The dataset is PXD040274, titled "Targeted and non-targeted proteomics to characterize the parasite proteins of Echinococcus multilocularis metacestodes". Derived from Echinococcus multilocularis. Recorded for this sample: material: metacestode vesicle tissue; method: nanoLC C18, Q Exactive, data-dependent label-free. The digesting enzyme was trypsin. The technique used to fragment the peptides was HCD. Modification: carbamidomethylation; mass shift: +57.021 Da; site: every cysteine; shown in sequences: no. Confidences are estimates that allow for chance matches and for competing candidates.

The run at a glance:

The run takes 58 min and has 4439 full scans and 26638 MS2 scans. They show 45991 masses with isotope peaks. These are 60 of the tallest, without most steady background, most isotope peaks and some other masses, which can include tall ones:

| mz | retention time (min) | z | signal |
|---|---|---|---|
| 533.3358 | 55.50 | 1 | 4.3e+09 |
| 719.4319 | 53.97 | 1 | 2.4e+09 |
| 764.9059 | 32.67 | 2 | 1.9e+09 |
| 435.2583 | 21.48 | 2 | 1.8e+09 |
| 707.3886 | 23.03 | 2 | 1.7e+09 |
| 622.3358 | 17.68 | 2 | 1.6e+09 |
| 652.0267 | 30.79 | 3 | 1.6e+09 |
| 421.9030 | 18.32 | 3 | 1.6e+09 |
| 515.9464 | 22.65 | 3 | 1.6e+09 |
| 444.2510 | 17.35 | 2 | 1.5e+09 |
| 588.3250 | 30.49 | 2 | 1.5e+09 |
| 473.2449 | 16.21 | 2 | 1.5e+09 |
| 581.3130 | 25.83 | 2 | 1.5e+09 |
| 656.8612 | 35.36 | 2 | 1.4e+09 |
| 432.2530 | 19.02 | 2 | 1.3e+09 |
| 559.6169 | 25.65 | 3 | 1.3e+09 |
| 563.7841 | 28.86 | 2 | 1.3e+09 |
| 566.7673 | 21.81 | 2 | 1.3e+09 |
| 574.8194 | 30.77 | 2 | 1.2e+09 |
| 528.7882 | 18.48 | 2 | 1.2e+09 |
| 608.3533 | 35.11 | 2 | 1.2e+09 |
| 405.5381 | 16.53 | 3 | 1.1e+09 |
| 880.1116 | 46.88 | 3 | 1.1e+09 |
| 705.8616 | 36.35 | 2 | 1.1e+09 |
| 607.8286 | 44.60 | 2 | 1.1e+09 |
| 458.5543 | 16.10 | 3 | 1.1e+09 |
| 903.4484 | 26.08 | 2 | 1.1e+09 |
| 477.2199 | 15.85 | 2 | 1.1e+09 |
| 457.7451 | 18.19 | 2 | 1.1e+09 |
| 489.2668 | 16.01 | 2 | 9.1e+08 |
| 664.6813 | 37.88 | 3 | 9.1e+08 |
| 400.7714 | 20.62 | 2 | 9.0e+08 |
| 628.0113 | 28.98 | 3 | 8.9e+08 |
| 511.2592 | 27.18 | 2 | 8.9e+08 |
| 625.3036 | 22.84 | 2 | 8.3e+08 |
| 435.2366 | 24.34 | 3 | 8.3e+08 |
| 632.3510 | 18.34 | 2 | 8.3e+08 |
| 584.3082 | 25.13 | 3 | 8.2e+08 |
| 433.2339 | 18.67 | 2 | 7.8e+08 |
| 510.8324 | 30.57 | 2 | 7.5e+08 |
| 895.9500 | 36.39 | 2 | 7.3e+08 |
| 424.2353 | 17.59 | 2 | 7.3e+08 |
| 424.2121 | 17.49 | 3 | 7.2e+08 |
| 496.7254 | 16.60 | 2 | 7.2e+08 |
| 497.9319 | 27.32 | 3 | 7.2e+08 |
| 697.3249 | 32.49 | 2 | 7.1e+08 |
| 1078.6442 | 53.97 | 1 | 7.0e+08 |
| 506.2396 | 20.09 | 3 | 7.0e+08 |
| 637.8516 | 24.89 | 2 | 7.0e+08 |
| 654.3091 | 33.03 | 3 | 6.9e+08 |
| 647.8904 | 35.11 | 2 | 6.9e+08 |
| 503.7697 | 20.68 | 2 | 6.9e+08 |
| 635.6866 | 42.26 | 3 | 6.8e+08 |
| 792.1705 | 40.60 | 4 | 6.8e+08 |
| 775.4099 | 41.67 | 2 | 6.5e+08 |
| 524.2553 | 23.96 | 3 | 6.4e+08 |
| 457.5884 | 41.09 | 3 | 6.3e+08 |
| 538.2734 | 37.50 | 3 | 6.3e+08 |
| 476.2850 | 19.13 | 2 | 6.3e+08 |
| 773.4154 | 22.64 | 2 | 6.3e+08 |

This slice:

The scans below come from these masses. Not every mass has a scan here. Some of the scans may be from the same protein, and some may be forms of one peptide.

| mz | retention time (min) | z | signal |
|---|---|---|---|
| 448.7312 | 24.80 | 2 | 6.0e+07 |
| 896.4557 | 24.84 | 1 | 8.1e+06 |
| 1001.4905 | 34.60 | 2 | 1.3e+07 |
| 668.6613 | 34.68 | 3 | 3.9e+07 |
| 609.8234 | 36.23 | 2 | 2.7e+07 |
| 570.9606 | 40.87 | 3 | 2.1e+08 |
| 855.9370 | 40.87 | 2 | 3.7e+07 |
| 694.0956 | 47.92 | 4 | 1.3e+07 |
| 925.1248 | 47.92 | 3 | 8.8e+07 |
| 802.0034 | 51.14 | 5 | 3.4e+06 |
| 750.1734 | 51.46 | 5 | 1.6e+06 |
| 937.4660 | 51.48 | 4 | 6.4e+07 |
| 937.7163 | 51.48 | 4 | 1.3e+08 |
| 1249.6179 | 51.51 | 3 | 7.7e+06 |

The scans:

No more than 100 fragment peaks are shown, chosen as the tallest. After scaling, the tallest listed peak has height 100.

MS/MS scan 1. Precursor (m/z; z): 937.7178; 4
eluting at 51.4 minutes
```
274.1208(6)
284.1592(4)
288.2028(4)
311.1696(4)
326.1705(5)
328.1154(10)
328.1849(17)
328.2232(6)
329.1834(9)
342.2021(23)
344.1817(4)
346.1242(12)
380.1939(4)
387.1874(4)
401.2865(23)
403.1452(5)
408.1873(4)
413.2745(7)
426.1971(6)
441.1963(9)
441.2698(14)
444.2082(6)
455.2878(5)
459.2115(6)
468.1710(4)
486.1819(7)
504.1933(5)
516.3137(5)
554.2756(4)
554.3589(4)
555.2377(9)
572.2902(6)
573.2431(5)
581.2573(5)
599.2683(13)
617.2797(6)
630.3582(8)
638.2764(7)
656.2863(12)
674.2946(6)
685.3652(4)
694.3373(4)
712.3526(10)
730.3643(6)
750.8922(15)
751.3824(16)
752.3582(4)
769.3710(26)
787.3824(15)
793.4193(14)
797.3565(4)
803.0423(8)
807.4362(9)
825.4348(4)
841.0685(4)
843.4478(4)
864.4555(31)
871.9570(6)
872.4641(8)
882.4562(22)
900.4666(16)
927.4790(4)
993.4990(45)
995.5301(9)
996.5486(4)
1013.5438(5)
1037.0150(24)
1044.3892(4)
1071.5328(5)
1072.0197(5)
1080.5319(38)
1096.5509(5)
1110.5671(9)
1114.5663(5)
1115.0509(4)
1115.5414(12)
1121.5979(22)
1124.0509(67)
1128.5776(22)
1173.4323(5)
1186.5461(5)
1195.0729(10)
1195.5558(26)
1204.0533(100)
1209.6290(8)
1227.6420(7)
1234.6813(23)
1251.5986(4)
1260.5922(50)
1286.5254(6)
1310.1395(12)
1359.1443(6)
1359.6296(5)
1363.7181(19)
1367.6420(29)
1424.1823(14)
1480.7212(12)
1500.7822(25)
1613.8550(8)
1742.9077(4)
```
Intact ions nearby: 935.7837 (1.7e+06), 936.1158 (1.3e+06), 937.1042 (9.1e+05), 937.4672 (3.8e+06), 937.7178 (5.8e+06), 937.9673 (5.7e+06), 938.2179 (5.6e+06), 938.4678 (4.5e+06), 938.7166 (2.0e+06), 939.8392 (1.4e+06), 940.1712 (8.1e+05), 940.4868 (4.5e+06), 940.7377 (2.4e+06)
Fragment matches:
y2 +LR 288.2028
y3 +I 401.2865
y4 +D 516.3137
y5 +N 630.3582
y6 +Y 793.4193
y7 +A 864.4555
y8 +E 993.4990
y9 +K 1121.5979
y10 +L 1234.6813
y11 +E 1363.7181
y12^2 +H 750.8922
y13 +I 1613.8550
y13^2 807.4362
y14 +E 1742.9077
y14^2 871.9570
y17^2 +SNE 1037.0150
y18^2 +S 1080.5319
y19^2 +S 1124.0509
y20^2 +C 1204.0533
y20^3 803.0423
y21^2 +I 1260.5922
y22^2 +V 1310.1395
y23^2 +D 1367.6420
y24^2 +I 1424.1823
y25^2 +L 1480.7212
b4 329.1834
b5 +D 444.2082
b7 +ET 674.2946
b8 +I 787.3824
b9 +L 900.4666
b10 +I 1013.5438
b11 +D 1128.5776
b12 +V 1227.6420
y15-H2O^2 927.4790
y18-H2O^2 1071.5328
y18-NH3^2 1072.0197
y19-H2O^2 1115.0509
y19-NH3^2 1115.5414
y20-NH3^2 1195.5558
y21-H2O^2 1251.5986
y23-NH3^2 1359.1443
b4-H2O 311.1696
b5-H2O 426.1971
b6-H2O 555.2377
b7-H2O 656.2863
b8-H2O 769.3710
b9-H2O 882.4562
b10-H2O 995.5301
b11-H2O 1110.5671
b12-H2O 1209.6290
int(IC) 274.1208
int(ETI-H2O) 326.1705
int(TDE-H2O) 328.1154
int(IDV) 328.1849
int(TIL) 328.2232
int(LID) 342.2021
int(ETI) 344.1817
int(TDE) 346.1242
int(EIH) 380.1939
int(LGTD) 387.1874
int(GTDE) 403.1452
int(LIDV) 441.2698
int(ILID) 455.2878
int(DETI) 459.2115
y14^2 13C 872.4641
What it could be:
#1 GLGTDETILIDVICSSSNEEIHELKEAYNDILR as its M+1 isotope (99%)
From: Annexin (EmuJ_000244000, A0A087W210)

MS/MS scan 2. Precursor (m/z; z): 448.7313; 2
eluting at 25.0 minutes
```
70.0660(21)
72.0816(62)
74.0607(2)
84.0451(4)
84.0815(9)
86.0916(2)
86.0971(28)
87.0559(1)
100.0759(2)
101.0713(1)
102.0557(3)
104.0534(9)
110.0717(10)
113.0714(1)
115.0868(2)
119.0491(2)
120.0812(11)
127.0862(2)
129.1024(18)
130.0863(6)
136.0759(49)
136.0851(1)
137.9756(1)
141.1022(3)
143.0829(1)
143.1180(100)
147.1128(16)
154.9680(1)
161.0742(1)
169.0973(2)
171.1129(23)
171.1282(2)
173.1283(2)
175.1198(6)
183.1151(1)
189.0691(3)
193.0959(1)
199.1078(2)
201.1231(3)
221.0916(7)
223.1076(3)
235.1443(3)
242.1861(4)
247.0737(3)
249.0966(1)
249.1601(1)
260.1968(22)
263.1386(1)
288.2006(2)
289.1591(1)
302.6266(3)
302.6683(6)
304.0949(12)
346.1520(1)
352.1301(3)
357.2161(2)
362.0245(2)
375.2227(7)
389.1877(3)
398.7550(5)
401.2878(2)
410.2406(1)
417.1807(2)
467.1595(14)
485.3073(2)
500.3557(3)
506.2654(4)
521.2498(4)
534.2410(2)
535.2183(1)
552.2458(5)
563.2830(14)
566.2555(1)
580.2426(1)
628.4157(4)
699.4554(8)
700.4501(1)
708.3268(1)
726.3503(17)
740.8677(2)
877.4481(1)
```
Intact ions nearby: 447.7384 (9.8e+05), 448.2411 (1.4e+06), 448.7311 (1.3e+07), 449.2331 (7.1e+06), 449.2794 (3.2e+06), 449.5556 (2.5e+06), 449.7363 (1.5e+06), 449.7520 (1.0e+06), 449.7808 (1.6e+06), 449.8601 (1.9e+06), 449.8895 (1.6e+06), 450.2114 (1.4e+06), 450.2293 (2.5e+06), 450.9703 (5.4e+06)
Fragment matches:
y1 +K 147.1128
y2 +L 260.1968
y3 +D 375.2227
y4 +M 506.2654
y5 +G 563.2830
y6 +Y 726.3503
b2 +AV 171.1129
y1-H2O 129.1024
y1-NH3 130.0863
y2-H2O 242.1861
y3-H2O 357.2161
a2 143.1180
int(GM-CO) 161.0742
int(GM) 189.0691
int(YG-CO) 193.0959
int(YG) 221.0916
int(VY-CO) 235.1443
int(MD) 247.0737
int(VY) 263.1386
int(GMD) 304.0949
int(YGM) 352.1301
int(GMDL) 417.1807
int(YGMD) 467.1595
Imm-V 72.0816
Imm-K-NH3 84.0815
Imm-L/I 86.0971
Imm-M 104.0534
Imm-Y 136.0759
What it could be:
#1 AVYGMDLK (99%)
From: Annexin (EmuJ_000244000, A0A087W210)

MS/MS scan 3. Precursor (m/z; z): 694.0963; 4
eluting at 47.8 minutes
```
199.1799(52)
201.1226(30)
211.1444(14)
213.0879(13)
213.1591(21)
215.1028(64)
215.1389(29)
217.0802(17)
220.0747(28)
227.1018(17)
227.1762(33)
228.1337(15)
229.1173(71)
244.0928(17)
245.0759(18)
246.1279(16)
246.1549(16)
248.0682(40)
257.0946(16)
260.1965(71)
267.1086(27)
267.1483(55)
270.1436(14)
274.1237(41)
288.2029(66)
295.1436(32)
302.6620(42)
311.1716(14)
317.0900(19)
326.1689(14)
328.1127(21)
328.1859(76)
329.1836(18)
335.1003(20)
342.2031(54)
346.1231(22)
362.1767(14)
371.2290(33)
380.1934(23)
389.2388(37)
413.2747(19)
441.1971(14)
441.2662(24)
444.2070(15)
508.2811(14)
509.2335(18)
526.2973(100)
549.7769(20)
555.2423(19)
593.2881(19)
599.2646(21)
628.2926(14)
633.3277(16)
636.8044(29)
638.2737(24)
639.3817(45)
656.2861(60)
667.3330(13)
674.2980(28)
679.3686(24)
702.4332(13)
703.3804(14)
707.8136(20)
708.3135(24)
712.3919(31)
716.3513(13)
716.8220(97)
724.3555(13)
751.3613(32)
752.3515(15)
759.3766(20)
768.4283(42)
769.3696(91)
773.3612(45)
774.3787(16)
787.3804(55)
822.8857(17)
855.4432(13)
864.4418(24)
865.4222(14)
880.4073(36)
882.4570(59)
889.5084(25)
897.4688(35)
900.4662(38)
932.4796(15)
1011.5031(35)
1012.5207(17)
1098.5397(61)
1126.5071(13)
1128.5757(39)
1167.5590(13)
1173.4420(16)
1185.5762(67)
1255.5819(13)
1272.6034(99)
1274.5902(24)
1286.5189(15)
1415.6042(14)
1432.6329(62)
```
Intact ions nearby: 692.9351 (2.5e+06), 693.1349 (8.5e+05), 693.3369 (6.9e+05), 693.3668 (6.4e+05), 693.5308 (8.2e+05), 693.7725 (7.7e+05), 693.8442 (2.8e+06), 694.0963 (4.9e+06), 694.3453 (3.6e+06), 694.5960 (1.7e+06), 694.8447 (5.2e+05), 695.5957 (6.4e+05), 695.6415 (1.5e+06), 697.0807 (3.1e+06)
Fragment matches:
y2 +LK 260.1965
y3 +E 389.2388
y4 +H 526.2973
y5 +I 639.3817
y6 +E 768.4283
y7 +E 897.4688
y8 +N 1011.5031
y9 +S 1098.5397
y9^2 549.7769
y10 +S 1185.5762
y10^2 593.2881
y11 +S 1272.6034
y11^2 636.8044
y12 +C 1432.6329
y12^2 716.8220
y13^2 +I 773.3612
y15^2 +DV 880.4073
b3 +GLG 228.1337
b4 +T 329.1836
b5 +D 444.2070
b7 +ET 674.2980
b8 +I 787.3804
b9 +L 900.4662
b11 +ID 1128.5757
y3-H2O 371.2290
y4-H2O 508.2811
y10-H2O 1167.5590
y11-NH3 1255.5819
y11-NH3^2 628.2926
y12-NH3 1415.6042
y12-H2O^2 707.8136
y12-NH3^2 708.3135
b4-H2O 311.1716
b6-H2O 555.2423
b7-H2O 656.2861
b8-H2O 769.3696
b9-H2O 882.4570
int(IL-CO) 199.1799
int(ID-CO) 201.1226
int(VI) 213.1591
int(DV) 215.1028
int(TI) 215.1389
int(TD) 217.0802
int(CS-CO) 220.0747
int(IL) 227.1762
int(ID) 229.1173
int(NE) 244.0928
int(DE) 245.0759
int(IC-CO) 246.1279
int(CS) 248.0682
int(HE) 267.1086
int(IC) 274.1237
int(CSS-H2O) 317.0900
int(TDE-H2O) 328.1127
int(IDV) 328.1859
int(CSS) 335.1003
int(LID) 342.2031
int(TDE) 346.1231
int(EIH) 380.1934
int(LIDV) 441.2662
int(EEIH) 509.2335
What it could be:
#1 GLGTDETILIDVICSSSNEEIHELK as its M+1 isotope (99%)
From: Annexin (EmuJ_000244000, A0A087W210)

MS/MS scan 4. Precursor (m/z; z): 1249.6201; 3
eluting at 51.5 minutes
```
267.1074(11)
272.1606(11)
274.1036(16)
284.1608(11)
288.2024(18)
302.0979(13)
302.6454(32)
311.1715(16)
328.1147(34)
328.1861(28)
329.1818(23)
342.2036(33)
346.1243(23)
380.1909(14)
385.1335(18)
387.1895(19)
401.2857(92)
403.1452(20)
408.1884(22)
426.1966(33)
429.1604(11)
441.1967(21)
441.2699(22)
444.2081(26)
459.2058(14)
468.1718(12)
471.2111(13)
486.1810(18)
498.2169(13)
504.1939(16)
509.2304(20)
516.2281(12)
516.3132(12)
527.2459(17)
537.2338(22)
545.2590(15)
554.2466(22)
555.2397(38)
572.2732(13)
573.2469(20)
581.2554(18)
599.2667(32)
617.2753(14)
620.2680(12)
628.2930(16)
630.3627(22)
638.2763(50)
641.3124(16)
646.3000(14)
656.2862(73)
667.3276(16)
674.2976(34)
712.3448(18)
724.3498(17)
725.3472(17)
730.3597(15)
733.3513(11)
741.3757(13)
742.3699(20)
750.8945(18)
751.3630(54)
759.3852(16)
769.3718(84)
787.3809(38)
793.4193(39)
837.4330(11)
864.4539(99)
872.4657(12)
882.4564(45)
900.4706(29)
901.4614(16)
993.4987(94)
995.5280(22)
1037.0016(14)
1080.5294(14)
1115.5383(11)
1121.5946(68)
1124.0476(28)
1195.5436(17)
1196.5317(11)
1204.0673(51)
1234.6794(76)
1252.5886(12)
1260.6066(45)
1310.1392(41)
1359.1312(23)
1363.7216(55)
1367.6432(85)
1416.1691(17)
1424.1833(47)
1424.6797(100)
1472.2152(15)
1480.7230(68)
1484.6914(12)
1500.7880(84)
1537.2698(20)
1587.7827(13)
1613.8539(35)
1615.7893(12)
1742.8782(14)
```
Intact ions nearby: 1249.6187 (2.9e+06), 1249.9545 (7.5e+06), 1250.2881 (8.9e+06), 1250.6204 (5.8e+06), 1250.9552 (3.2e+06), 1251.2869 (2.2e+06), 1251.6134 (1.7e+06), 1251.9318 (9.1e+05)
Fragment matches:
y2 +LR 288.2024
y3 +I 401.2857
y4 +D 516.3132
y5 +N 630.3627
y6 +Y 793.4193
y7 +A 864.4539
y8 +E 993.4987
y9 +K 1121.5946
y10 +L 1234.6794
y11 +E 1363.7216
y12^2 +H 750.8945
y13 +I 1613.8539
y17^2 1037.0016
y18^2 +S 1080.5294
y19^2 +S 1124.0476
y20^2 +C 1204.0673
y21^2 +I 1260.6066
y22^2 +V 1310.1392
y23^2 +D 1367.6432
y24^2 +I 1424.1833
y25^2 +L 1480.7230
y26^2 +I 1537.2698
b4 329.1818
b5 +D 444.2081
b6 +E 573.2469
b7 +T 674.2976
b8 +I 787.3809
b9 +L 900.4706
b15 1587.7827
y12-NH3^2 742.3699
y19-NH3^2 1115.5383
y20-NH3^2 1195.5436
y23-NH3^2 1359.1312
y25-NH3^2 1472.2152
b4-H2O 311.1715
b5-H2O 426.1966
b6-H2O 555.2397
b7-H2O 656.2862
b8-H2O 769.3718
b9-H2O 882.4564
b10-H2O 995.5280
a6 545.2590
a7 646.3000
a8 759.3852
a9 872.4657
int(HE) 267.1074
int(LGT) 272.1606
int(GTD) 274.1036
int(TDE-H2O) 328.1147
int(IDV) 328.1861
int(LID) 342.2036
int(TDE) 346.1243
int(EIH) 380.1909
int(LGTD) 387.1895
int(GTDE) 403.1452
int(LIDV) 441.2699
int(DETI) 459.2058
y24^2 13C 1424.6797
What it could be:
#1 GLGTDETILIDVICSSSNEEIHELKEAYNDILR (99%)
From: Annexin (EmuJ_000244000, A0A087W210)

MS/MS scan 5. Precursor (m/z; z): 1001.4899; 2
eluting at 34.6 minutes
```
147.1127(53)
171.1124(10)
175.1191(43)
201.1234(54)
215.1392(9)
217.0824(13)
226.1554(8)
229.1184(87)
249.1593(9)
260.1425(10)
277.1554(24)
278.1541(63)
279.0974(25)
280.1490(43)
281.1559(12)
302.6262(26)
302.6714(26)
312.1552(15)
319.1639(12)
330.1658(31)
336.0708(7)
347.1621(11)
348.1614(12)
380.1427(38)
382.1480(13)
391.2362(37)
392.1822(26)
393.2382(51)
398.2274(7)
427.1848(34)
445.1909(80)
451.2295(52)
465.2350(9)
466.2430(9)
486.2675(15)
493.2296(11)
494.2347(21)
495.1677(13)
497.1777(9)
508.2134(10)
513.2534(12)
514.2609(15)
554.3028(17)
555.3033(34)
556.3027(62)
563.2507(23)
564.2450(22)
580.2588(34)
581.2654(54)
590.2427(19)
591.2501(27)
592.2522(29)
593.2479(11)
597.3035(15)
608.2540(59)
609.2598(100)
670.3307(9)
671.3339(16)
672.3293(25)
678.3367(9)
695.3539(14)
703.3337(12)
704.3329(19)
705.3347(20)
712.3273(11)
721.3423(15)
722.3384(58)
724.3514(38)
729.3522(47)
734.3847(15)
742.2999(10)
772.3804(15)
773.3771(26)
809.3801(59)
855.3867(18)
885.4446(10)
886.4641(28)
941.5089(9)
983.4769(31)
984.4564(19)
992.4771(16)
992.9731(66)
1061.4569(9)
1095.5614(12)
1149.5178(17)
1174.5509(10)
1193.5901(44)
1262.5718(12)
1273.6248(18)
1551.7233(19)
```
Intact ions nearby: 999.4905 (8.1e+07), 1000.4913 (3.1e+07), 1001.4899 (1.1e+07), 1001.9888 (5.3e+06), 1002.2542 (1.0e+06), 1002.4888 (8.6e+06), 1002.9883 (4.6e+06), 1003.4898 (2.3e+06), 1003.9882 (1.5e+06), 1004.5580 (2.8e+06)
Fragment matches:
y1 +R 175.1191
y3 +FE 451.2295
y7 809.3801
y9 +HD 1061.4569
y10 +I 1174.5509
y11 +V 1273.6248
b4 486.2675
b6 +QD 729.3522
b8 +VI 941.5089
b10 +HD 1193.5901
b10^2 597.3035
b6-NH3 712.3273
parent-H2O^2 992.4771
parent-NH3^2 992.9731
What it could be:
#1 RSLEQDVIHDVSGDFER (90%)
From: Annexin (EmuJ_000244000, A0A087W210)

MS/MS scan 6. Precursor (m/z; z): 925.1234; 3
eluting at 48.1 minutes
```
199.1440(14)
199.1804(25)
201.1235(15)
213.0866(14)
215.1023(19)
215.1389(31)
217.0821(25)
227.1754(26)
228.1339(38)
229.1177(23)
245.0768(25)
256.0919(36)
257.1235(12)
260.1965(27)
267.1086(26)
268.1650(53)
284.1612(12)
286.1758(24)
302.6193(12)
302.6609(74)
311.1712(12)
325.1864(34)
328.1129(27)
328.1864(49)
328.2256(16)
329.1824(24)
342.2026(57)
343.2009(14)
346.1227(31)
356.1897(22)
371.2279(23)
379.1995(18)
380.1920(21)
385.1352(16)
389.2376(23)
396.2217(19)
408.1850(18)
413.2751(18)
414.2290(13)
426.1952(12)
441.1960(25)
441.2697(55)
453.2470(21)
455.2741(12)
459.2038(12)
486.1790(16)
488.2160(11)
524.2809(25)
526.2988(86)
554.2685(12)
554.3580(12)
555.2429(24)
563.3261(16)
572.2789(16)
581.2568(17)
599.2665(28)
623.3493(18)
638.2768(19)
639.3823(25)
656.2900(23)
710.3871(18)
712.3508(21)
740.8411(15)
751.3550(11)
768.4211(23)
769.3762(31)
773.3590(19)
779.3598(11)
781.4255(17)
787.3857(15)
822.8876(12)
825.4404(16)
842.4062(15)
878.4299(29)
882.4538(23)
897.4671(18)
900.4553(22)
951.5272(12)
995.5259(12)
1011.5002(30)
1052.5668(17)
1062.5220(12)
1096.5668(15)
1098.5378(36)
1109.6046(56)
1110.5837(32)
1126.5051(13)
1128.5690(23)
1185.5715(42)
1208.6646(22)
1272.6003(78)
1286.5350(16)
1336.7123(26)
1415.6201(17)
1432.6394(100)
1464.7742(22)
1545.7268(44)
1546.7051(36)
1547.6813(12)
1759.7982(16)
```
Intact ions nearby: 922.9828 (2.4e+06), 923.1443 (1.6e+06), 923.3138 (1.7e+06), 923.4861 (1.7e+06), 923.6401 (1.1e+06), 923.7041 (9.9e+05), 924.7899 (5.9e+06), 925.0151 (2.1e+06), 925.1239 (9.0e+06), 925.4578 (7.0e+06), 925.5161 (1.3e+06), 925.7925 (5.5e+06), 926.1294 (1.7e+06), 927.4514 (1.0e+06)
Fragment matches:
y2 +LK 260.1965
y3 +E 389.2376
y4 +H 526.2988
y5 +I 639.3823
y6 +E 768.4211
y7 +E 897.4671
y8 +N 1011.5002
y9 +S 1098.5378
y10 +S 1185.5715
y11 +S 1272.6003
y12 +C 1432.6394
y13 +I 1545.7268
y13^2 773.3590
y14^2 +V 822.8876
y15 +D 1759.7982
b3 +GLG 228.1339
b4 +T 329.1824
b8 787.3857
b9 +L 900.4553
b11 +ID 1128.5690
y3-H2O 371.2279
y12-NH3 1415.6201
b4-H2O 311.1712
b5-H2O 426.1952
b6-H2O 555.2429
b7-H2O 656.2900
b8-H2O 769.3762
b9-H2O 882.4538
b10-H2O 995.5259
b11-H2O 1110.5837
int(TDE-H2O) 328.1129
int(IDV) 328.1864
int(LID) 342.2026
int(TDE) 346.1227
int(EIH) 380.1920
int(LIDV) 441.2697
int(DETI) 459.2038
int(DVIC) 488.2160
What it could be:
#1 GLGTDETILIDVICSSSNEEIHELK as its M+1 isotope (99%)
From: Annexin (EmuJ_000244000, A0A087W210)

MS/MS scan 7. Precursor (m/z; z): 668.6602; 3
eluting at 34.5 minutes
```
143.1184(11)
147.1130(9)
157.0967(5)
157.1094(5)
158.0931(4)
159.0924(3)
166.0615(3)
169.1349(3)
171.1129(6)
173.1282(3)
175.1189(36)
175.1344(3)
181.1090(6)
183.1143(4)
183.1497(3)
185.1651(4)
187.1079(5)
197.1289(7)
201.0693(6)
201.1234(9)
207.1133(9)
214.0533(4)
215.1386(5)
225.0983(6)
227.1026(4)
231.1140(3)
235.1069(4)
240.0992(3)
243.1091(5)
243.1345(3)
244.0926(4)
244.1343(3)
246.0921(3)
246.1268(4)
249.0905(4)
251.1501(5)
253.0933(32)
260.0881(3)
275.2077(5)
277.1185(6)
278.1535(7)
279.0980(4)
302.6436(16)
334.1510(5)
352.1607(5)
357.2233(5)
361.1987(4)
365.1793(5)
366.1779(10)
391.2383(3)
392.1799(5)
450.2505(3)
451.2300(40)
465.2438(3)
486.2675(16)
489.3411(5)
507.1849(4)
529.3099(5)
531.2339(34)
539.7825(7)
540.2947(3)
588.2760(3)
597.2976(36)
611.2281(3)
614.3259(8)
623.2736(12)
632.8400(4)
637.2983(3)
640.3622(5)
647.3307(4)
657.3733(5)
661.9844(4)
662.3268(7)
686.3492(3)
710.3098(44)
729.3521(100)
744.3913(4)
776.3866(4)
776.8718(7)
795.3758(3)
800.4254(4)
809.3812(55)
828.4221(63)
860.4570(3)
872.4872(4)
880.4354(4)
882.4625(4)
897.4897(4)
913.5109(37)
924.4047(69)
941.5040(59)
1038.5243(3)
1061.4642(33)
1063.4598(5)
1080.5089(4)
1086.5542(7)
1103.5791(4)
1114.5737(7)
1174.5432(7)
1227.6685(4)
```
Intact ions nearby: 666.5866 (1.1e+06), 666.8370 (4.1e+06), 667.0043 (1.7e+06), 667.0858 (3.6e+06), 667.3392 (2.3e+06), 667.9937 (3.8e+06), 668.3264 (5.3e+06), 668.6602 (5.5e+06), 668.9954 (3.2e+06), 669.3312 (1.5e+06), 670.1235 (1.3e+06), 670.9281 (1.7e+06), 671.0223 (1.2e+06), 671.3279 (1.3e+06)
Fragment matches:
y1 +R 175.1189
y3 +FE 451.2300
y5 +GD 623.2736
y6 +S 710.3098
y7 +V 809.3812
y8 +D 924.4047
y9 +H 1061.4642
y9^2 531.2339
y10 +I 1174.5432
b3 +RSL 357.2233
b4 +E 486.2675
b5 +Q 614.3259
b6 +D 729.3521
b6^2 365.1793
b7 +V 828.4221
b8 +I 941.5040
b9^2 +H 539.7825
b10^2 +D 597.2976
y1-H2O 157.1094
y1-NH3 158.0931
a7 800.4254
a8 913.5109
parent-H2O^3 661.9844
int(SL-CO) 173.1282
int(SL-H2O) 183.1143
int(VS) 187.1079
int(SL) 201.1234
int(LE-CO) 215.1386
int(HD-CO) 225.0983
int(LE) 243.1345
int(QD) 244.0926
int(IH) 251.1501
int(HD) 253.0933
int(SGD) 260.0881
int(FE) 277.1185
int(HDV) 352.1607
int(IHD) 366.1779
int(DVIH) 465.2438
What it could be:
#1 RSLEQDVIHDVSGDFER as its M+2 isotope (99%)
From: Annexin (EmuJ_000244000, A0A087W210)

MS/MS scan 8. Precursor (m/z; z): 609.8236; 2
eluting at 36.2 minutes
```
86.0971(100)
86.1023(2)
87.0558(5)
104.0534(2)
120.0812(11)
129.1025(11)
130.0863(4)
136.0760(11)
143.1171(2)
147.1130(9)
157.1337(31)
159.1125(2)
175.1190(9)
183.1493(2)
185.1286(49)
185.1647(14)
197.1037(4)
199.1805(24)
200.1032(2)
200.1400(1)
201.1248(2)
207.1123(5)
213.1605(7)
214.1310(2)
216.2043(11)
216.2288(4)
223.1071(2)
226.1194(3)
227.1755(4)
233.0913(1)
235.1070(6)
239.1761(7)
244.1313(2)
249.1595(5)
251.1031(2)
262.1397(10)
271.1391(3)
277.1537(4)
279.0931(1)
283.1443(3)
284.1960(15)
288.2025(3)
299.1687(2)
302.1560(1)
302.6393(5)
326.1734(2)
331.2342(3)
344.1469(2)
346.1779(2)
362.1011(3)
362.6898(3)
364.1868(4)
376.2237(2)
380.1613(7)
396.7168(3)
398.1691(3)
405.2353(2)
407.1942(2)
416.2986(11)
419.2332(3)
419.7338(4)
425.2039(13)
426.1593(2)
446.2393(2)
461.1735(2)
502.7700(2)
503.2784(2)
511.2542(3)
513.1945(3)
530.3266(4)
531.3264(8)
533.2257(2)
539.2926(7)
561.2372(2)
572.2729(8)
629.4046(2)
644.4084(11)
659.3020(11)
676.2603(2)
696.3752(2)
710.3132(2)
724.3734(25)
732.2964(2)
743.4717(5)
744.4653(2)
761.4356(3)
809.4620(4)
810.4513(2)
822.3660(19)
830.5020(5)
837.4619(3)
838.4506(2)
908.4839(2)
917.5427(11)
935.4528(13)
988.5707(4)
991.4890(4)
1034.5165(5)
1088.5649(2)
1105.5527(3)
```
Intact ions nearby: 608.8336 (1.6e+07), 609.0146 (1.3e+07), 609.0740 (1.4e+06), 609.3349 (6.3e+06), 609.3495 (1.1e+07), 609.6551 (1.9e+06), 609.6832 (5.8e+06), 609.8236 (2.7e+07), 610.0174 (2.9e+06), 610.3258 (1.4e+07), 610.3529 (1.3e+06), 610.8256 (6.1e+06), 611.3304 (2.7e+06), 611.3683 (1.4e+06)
Fragment matches:
y1 +K 147.1130
y2 +D 262.1397
y3 +Y 425.2039
y4 +F 572.2729
y5 +S 659.3020
y6 +Y 822.3660
y7 +L 935.4528
y8 +V 1034.5165
y9 +A 1105.5527
b2 +LA 185.1286
b3 +V 284.1960
y1-H2O 129.1025
y1-NH3 130.0863
y2-H2O 244.1313
y3-H2O 407.1942
a2 157.1337
int(VL-CO) 185.1647
int(SF-CO) 207.1123
int(VL) 213.1605
int(YS-CO) 223.1071
int(YS-H2O) 233.0913
int(SF) 235.1070
int(LY-CO) 249.1595
int(YS) 251.1031
int(LY) 277.1537
int(LYS-H2O) 346.1779
int(LYS) 364.1868
int(VLY) 376.2237
int(YSF-H2O) 380.1613
int(YSF) 398.1691
int(LYSF) 511.2542
int(SFYD) 513.1945
int(YSFY) 561.2372
Imm-L/I 86.0971
Imm-F 120.0812
Imm-Y 136.0760
What it could be:
#1 LAVLYSFYDK (99%)
From: Annexin (EmuJ_000244000, A0A087W210)
Another precursor seems to contribute: GRPLDANLASSVLDKLR (3+), giving y1 175.1190, b2 214.1310, y2 288.2025, y3 416.2986, y4 531.3264, b5 539.2926, y5 644.4084, b7 724.3734, b8 837.4619, y8 917.5427

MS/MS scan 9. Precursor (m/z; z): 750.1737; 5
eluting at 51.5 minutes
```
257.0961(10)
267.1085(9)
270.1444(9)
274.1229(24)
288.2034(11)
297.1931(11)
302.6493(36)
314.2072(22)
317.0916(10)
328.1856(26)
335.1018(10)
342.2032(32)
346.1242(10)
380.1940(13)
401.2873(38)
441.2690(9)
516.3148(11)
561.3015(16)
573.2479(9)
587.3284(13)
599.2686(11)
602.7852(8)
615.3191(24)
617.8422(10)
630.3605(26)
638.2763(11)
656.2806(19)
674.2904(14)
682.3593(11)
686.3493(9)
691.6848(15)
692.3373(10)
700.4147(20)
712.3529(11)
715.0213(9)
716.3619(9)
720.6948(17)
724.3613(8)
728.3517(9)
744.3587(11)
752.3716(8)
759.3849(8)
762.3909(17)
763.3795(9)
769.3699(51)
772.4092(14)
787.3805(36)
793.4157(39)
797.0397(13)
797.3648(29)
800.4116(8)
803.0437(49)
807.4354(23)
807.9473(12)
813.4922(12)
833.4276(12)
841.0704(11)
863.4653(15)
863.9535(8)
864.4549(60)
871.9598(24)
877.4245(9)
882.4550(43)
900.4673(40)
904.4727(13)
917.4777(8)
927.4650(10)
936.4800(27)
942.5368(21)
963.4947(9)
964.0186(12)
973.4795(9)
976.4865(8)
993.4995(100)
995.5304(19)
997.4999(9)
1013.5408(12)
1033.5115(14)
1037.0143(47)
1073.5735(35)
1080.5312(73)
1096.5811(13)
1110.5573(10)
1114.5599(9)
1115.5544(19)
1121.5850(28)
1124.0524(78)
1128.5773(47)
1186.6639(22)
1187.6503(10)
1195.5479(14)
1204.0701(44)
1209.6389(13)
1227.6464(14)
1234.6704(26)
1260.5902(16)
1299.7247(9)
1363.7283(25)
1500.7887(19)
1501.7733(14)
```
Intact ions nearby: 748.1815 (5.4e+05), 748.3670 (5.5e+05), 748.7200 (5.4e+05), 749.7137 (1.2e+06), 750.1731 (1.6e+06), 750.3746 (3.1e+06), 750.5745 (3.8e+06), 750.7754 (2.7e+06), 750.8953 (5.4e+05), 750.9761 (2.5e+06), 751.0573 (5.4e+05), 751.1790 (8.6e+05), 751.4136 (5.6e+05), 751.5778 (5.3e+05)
The same neutral mass as scan 4, at another charge and at about the same time. Shared peaks include scan 4's y9, y10, y11, y17^2, y18^2, y19^2, y20^2 and y21^2.
Fragment matches:
y2 +LR 288.2034
y3 +I 401.2873
y4 +D 516.3148
y5 +N 630.3605
y6 +Y 793.4157
y7 +A 864.4549
y8 +E 993.4995
y9 +K 1121.5850
y9^2 561.3015
y10 +L 1234.6704
y10^2 617.8422
y11 +E 1363.7283
y11^2 682.3593
y13^2 +IH 807.4354
y14^2 +E 871.9598
y15^2 +E 936.4800
y17^2 +SN 1037.0143
y17^3 691.6848
y18^2 +S 1080.5312
y18^3 720.6948
y19^2 +S 1124.0524
y20^2 +C 1204.0701
y20^3 803.0437
y21^2 +I 1260.5902
b6 573.2479
b7 +T 674.2904
b8 +I 787.3805
b9 +L 900.4673
b10 +I 1013.5408
b11 +D 1128.5773
b12 +V 1227.6464
b14 +IC 1500.7887
y8-NH3 976.4865
y15-H2O^2 927.4650
y19-NH3^2 1115.5544
y20-NH3^2 1195.5479
b7-H2O 656.2806
b8-H2O 769.3699
b9-H2O 882.4550
b10-H2O 995.5304
b11-H2O 1110.5573
b12-H2O 1209.6389
a8 759.3849
int(HE) 267.1085
int(IC) 274.1229
int(CSS-H2O) 317.0916
int(IDV) 328.1856
int(CSS) 335.1018
int(LID) 342.2032
int(TDE) 346.1242
int(EIH) 380.1940
int(LIDV) 441.2690
What it could be:
#1 GLGTDETILIDVICSSSNEEIHELKEAYNDILR (99%)
From: Annexin (EmuJ_000244000, A0A087W210)

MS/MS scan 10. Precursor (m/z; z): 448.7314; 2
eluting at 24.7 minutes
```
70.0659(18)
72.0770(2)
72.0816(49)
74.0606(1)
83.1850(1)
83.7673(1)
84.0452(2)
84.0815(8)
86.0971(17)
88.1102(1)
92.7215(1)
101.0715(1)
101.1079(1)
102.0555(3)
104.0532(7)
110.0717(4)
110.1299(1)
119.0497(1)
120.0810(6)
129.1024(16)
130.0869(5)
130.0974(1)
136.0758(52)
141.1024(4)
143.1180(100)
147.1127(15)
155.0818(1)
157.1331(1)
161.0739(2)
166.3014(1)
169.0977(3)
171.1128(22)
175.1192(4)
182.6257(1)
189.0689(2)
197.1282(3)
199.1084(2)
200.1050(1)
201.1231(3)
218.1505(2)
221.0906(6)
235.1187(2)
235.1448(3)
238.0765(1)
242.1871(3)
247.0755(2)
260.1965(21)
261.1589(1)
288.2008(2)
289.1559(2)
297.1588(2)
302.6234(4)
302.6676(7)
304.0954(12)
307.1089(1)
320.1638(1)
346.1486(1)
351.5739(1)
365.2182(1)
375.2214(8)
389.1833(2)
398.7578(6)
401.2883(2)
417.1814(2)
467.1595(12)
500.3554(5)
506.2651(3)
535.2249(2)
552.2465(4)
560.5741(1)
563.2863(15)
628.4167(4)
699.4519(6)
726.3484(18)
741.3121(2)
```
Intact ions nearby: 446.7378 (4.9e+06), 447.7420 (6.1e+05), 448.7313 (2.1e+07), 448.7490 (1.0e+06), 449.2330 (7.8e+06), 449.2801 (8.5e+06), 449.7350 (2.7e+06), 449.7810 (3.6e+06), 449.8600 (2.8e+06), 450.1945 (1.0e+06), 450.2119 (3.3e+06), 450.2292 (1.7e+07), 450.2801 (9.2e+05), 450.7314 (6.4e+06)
The same precursor as scan 2 and at about the same time. The peaks in common include scan 2's b2, y1, y2, y3, y4, y5 and y6.
Fragment matches:
y1 +K 147.1127
y2 +L 260.1965
y3 +D 375.2214
y4 +M 506.2651
y5 +G 563.2863
y6 +Y 726.3484
b2 +AV 171.1128
y1-H2O 129.1024
y1-NH3 130.0869
y2-H2O 242.1871
a2 143.1180
int(GM-CO) 161.0739
int(GM) 189.0689
int(YG) 221.0906
int(MD) 247.0755
int(GMD) 304.0954
int(GMDL) 417.1814
int(YGMD) 467.1595
Imm-V 72.0816
Imm-K-NH3 84.0815
Imm-L/I 86.0971
Imm-K 101.1079
Imm-M 104.0532
Imm-Y 136.0758
What it could be:
#1 AVYGMDLK (99%)
From: Annexin (EmuJ_000244000, A0A087W210)
Another precursor seems to contribute: TPAQVLLR (2+), giving y1 175.1192, b2 199.1084, y2 288.2008, y3 401.2883, y4 500.3554, y5 628.4167, y6 699.4519

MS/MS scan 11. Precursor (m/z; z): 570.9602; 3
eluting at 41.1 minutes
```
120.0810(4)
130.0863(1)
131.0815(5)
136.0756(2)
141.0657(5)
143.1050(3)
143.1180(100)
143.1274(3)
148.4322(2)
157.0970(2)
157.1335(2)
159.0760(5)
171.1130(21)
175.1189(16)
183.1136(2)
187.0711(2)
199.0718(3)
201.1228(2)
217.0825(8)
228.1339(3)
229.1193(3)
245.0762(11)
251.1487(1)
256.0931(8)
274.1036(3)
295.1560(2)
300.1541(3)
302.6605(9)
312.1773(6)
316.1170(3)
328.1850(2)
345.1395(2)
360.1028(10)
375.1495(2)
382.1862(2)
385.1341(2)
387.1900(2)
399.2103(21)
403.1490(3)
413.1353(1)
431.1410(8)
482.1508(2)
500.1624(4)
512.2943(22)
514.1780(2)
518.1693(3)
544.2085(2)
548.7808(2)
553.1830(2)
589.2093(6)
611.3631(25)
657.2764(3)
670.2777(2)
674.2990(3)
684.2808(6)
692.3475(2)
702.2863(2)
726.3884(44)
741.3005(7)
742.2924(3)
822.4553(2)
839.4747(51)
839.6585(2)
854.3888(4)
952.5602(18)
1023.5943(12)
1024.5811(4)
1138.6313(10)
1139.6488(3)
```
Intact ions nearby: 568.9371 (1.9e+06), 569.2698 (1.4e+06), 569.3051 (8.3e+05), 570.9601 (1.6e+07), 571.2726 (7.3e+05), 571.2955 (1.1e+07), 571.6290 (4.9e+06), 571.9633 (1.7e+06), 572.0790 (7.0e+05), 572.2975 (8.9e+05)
Fragment matches:
y1 +R 175.1189
y2 +H 312.1773
y3 +S 399.2103
y4 +L 512.2943
y5 +V 611.3631
y6 +D 726.3884
y7 +I 839.4747
y8 +I 952.5602
y9 +A 1023.5943
y10 +D 1138.6313
b2 +GL 171.1130
b3 +G 228.1339
y3-NH3 382.1862
y7-NH3 822.4553
b8-H2O 741.3005
b9-H2O 854.3888
a2 143.1180
int(GT-CO) 131.0815
int(GT-H2O) 141.0657
int(GT) 159.0760
int(LS-H2O) 183.1136
int(DA) 187.0711
int(TD-H2O) 199.0718
int(LS) 201.1228
int(TD) 217.0825
int(ID) 229.1193
int(DE) 245.0762
int(GTD-H2O) 256.0931
int(GTD) 274.1036
int(DAI) 300.1541
int(EDA) 316.1170
int(IDV) 328.1850
int(DED) 360.1028
int(LGTD) 387.1900
int(GTDE) 403.1490
int(DEDA) 431.1410
What it could be:
#1 GLGTDEDAIIDVLSHR (99%)
From: Annexin (EmuJ_000244000, A0A087W210)

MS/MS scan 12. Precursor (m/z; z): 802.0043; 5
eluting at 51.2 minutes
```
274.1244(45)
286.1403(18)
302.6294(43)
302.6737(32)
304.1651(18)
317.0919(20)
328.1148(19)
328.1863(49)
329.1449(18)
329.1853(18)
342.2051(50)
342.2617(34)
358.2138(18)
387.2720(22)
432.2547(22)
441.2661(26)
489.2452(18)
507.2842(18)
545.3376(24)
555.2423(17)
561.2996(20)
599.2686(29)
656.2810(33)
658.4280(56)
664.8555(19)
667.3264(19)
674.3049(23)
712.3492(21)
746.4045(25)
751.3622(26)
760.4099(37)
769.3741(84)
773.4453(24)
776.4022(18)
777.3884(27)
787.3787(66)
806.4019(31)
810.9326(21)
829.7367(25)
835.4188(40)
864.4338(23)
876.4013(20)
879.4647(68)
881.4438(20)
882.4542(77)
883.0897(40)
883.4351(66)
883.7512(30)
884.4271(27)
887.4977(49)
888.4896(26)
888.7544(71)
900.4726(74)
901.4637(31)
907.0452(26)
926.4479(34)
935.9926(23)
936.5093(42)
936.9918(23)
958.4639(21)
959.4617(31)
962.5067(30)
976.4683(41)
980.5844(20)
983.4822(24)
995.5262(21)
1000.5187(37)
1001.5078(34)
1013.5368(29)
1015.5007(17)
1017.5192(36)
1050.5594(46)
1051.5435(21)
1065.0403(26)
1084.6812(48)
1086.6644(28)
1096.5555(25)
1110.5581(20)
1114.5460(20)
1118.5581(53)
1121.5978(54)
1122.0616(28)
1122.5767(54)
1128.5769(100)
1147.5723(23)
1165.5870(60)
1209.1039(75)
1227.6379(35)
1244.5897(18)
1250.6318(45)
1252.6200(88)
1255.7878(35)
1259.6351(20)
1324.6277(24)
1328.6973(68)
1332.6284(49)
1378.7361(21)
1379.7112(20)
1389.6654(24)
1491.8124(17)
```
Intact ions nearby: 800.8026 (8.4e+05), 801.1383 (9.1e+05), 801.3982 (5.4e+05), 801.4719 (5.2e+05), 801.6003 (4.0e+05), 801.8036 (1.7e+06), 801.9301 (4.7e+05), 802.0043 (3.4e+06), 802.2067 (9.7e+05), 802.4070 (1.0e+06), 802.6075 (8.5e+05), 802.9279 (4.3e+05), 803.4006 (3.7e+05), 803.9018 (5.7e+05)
Fragment matches:
y3 +REK 432.2547
y4 +L 545.3376
y5 +I 658.4280
y6 +D 773.4453
y7 +N 887.4977
y8 +Y 1050.5594
y9 +A 1121.5978
y9^2 561.2996
y10 +E 1250.6318
y11 +K 1378.7361
y12 +L 1491.8124
y12^2 746.4045
y13^2 +E 810.9326
y14^2 +H 879.4647
y15^2 +I 935.9926
y16^2 +E 1000.5187
y17^2 +E 1065.0403
y18^2 +N 1122.0616
y19^2 +S 1165.5870
y19^3 777.3884
y20^2 +S 1209.1039
y20^3 806.4019
y21^2 +S 1252.6200
y21^3 835.4188
y22^2 +C 1332.6284
y22^3 888.7544
y23^3 +I 926.4479
y24^3 +V 959.4617
y32^3 1259.6351
b4 329.1853
b7 +DET 674.3049
b8 +I 787.3787
b9 +L 900.4726
b10 +I 1013.5368
b11 +D 1128.5769
b12 +V 1227.6379
b6-H2O 555.2423
b7-H2O 656.2810
b8-H2O 769.3741
b9-H2O 882.4542
b10-H2O 995.5262
b11-H2O 1110.5581
int(IDV) 328.1863
int(LIDV) 441.2661
What it could be:
#1 GLGTDETILIDVICSSSNEEIHELKEAYNDILREK as its M+2 isotope (99%)
From: Annexin (EmuJ_000244000, A0A087W210)

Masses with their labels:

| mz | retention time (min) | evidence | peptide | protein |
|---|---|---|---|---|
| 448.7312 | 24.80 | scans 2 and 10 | AVYGMDLK | Annexin (A0A087W210) |
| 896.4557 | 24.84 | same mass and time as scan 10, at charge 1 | AVYGMDLK | Annexin (A0A087W210) |
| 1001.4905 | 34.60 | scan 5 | RSLEQDVIHDVSGDFER | Annexin (A0A087W210) |
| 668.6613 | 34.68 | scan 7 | RSLEQDVIHDVSGDFER as its M+2 isotope | Annexin (A0A087W210) |
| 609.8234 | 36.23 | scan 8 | LAVLYSFYDK | Annexin (A0A087W210) |
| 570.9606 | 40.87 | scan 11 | GLGTDEDAIIDVLSHR | Annexin (A0A087W210) |
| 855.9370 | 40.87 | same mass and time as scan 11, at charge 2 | GLGTDEDAIIDVLSHR | Annexin (A0A087W210) |
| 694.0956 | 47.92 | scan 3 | GLGTDETILIDVICSSSNEEIHELK as its M+1 isotope | Annexin (A0A087W210) |
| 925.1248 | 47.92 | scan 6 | GLGTDETILIDVICSSSNEEIHELK as its M+1 isotope | Annexin (A0A087W210) |
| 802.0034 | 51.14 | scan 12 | GLGTDETILIDVICSSSNEEIHELKEAYNDILREK as its M+2 isotope | Annexin (A0A087W210) |
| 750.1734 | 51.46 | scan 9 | GLGTDETILIDVICSSSNEEIHELKEAYNDILR | Annexin (A0A087W210) |
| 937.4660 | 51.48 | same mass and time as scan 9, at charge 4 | GLGTDETILIDVICSSSNEEIHELKEAYNDILR | Annexin (A0A087W210) |
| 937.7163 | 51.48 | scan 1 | GLGTDETILIDVICSSSNEEIHELKEAYNDILR as its M+1 isotope | Annexin (A0A087W210) |
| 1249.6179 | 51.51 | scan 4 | GLGTDETILIDVICSSSNEEIHELKEAYNDILR | Annexin (A0A087W210) |

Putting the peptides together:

- Scans 1, 2, 3, 4, 5, 6, 7, 8, 9, 10, 11 and 12: 7 peptides of Annexin (EmuJ_000244000, A0A087W210). These scans cover residues 25-40, 54-61, 74-83, 97-131 and 138-154 of its 323 residues.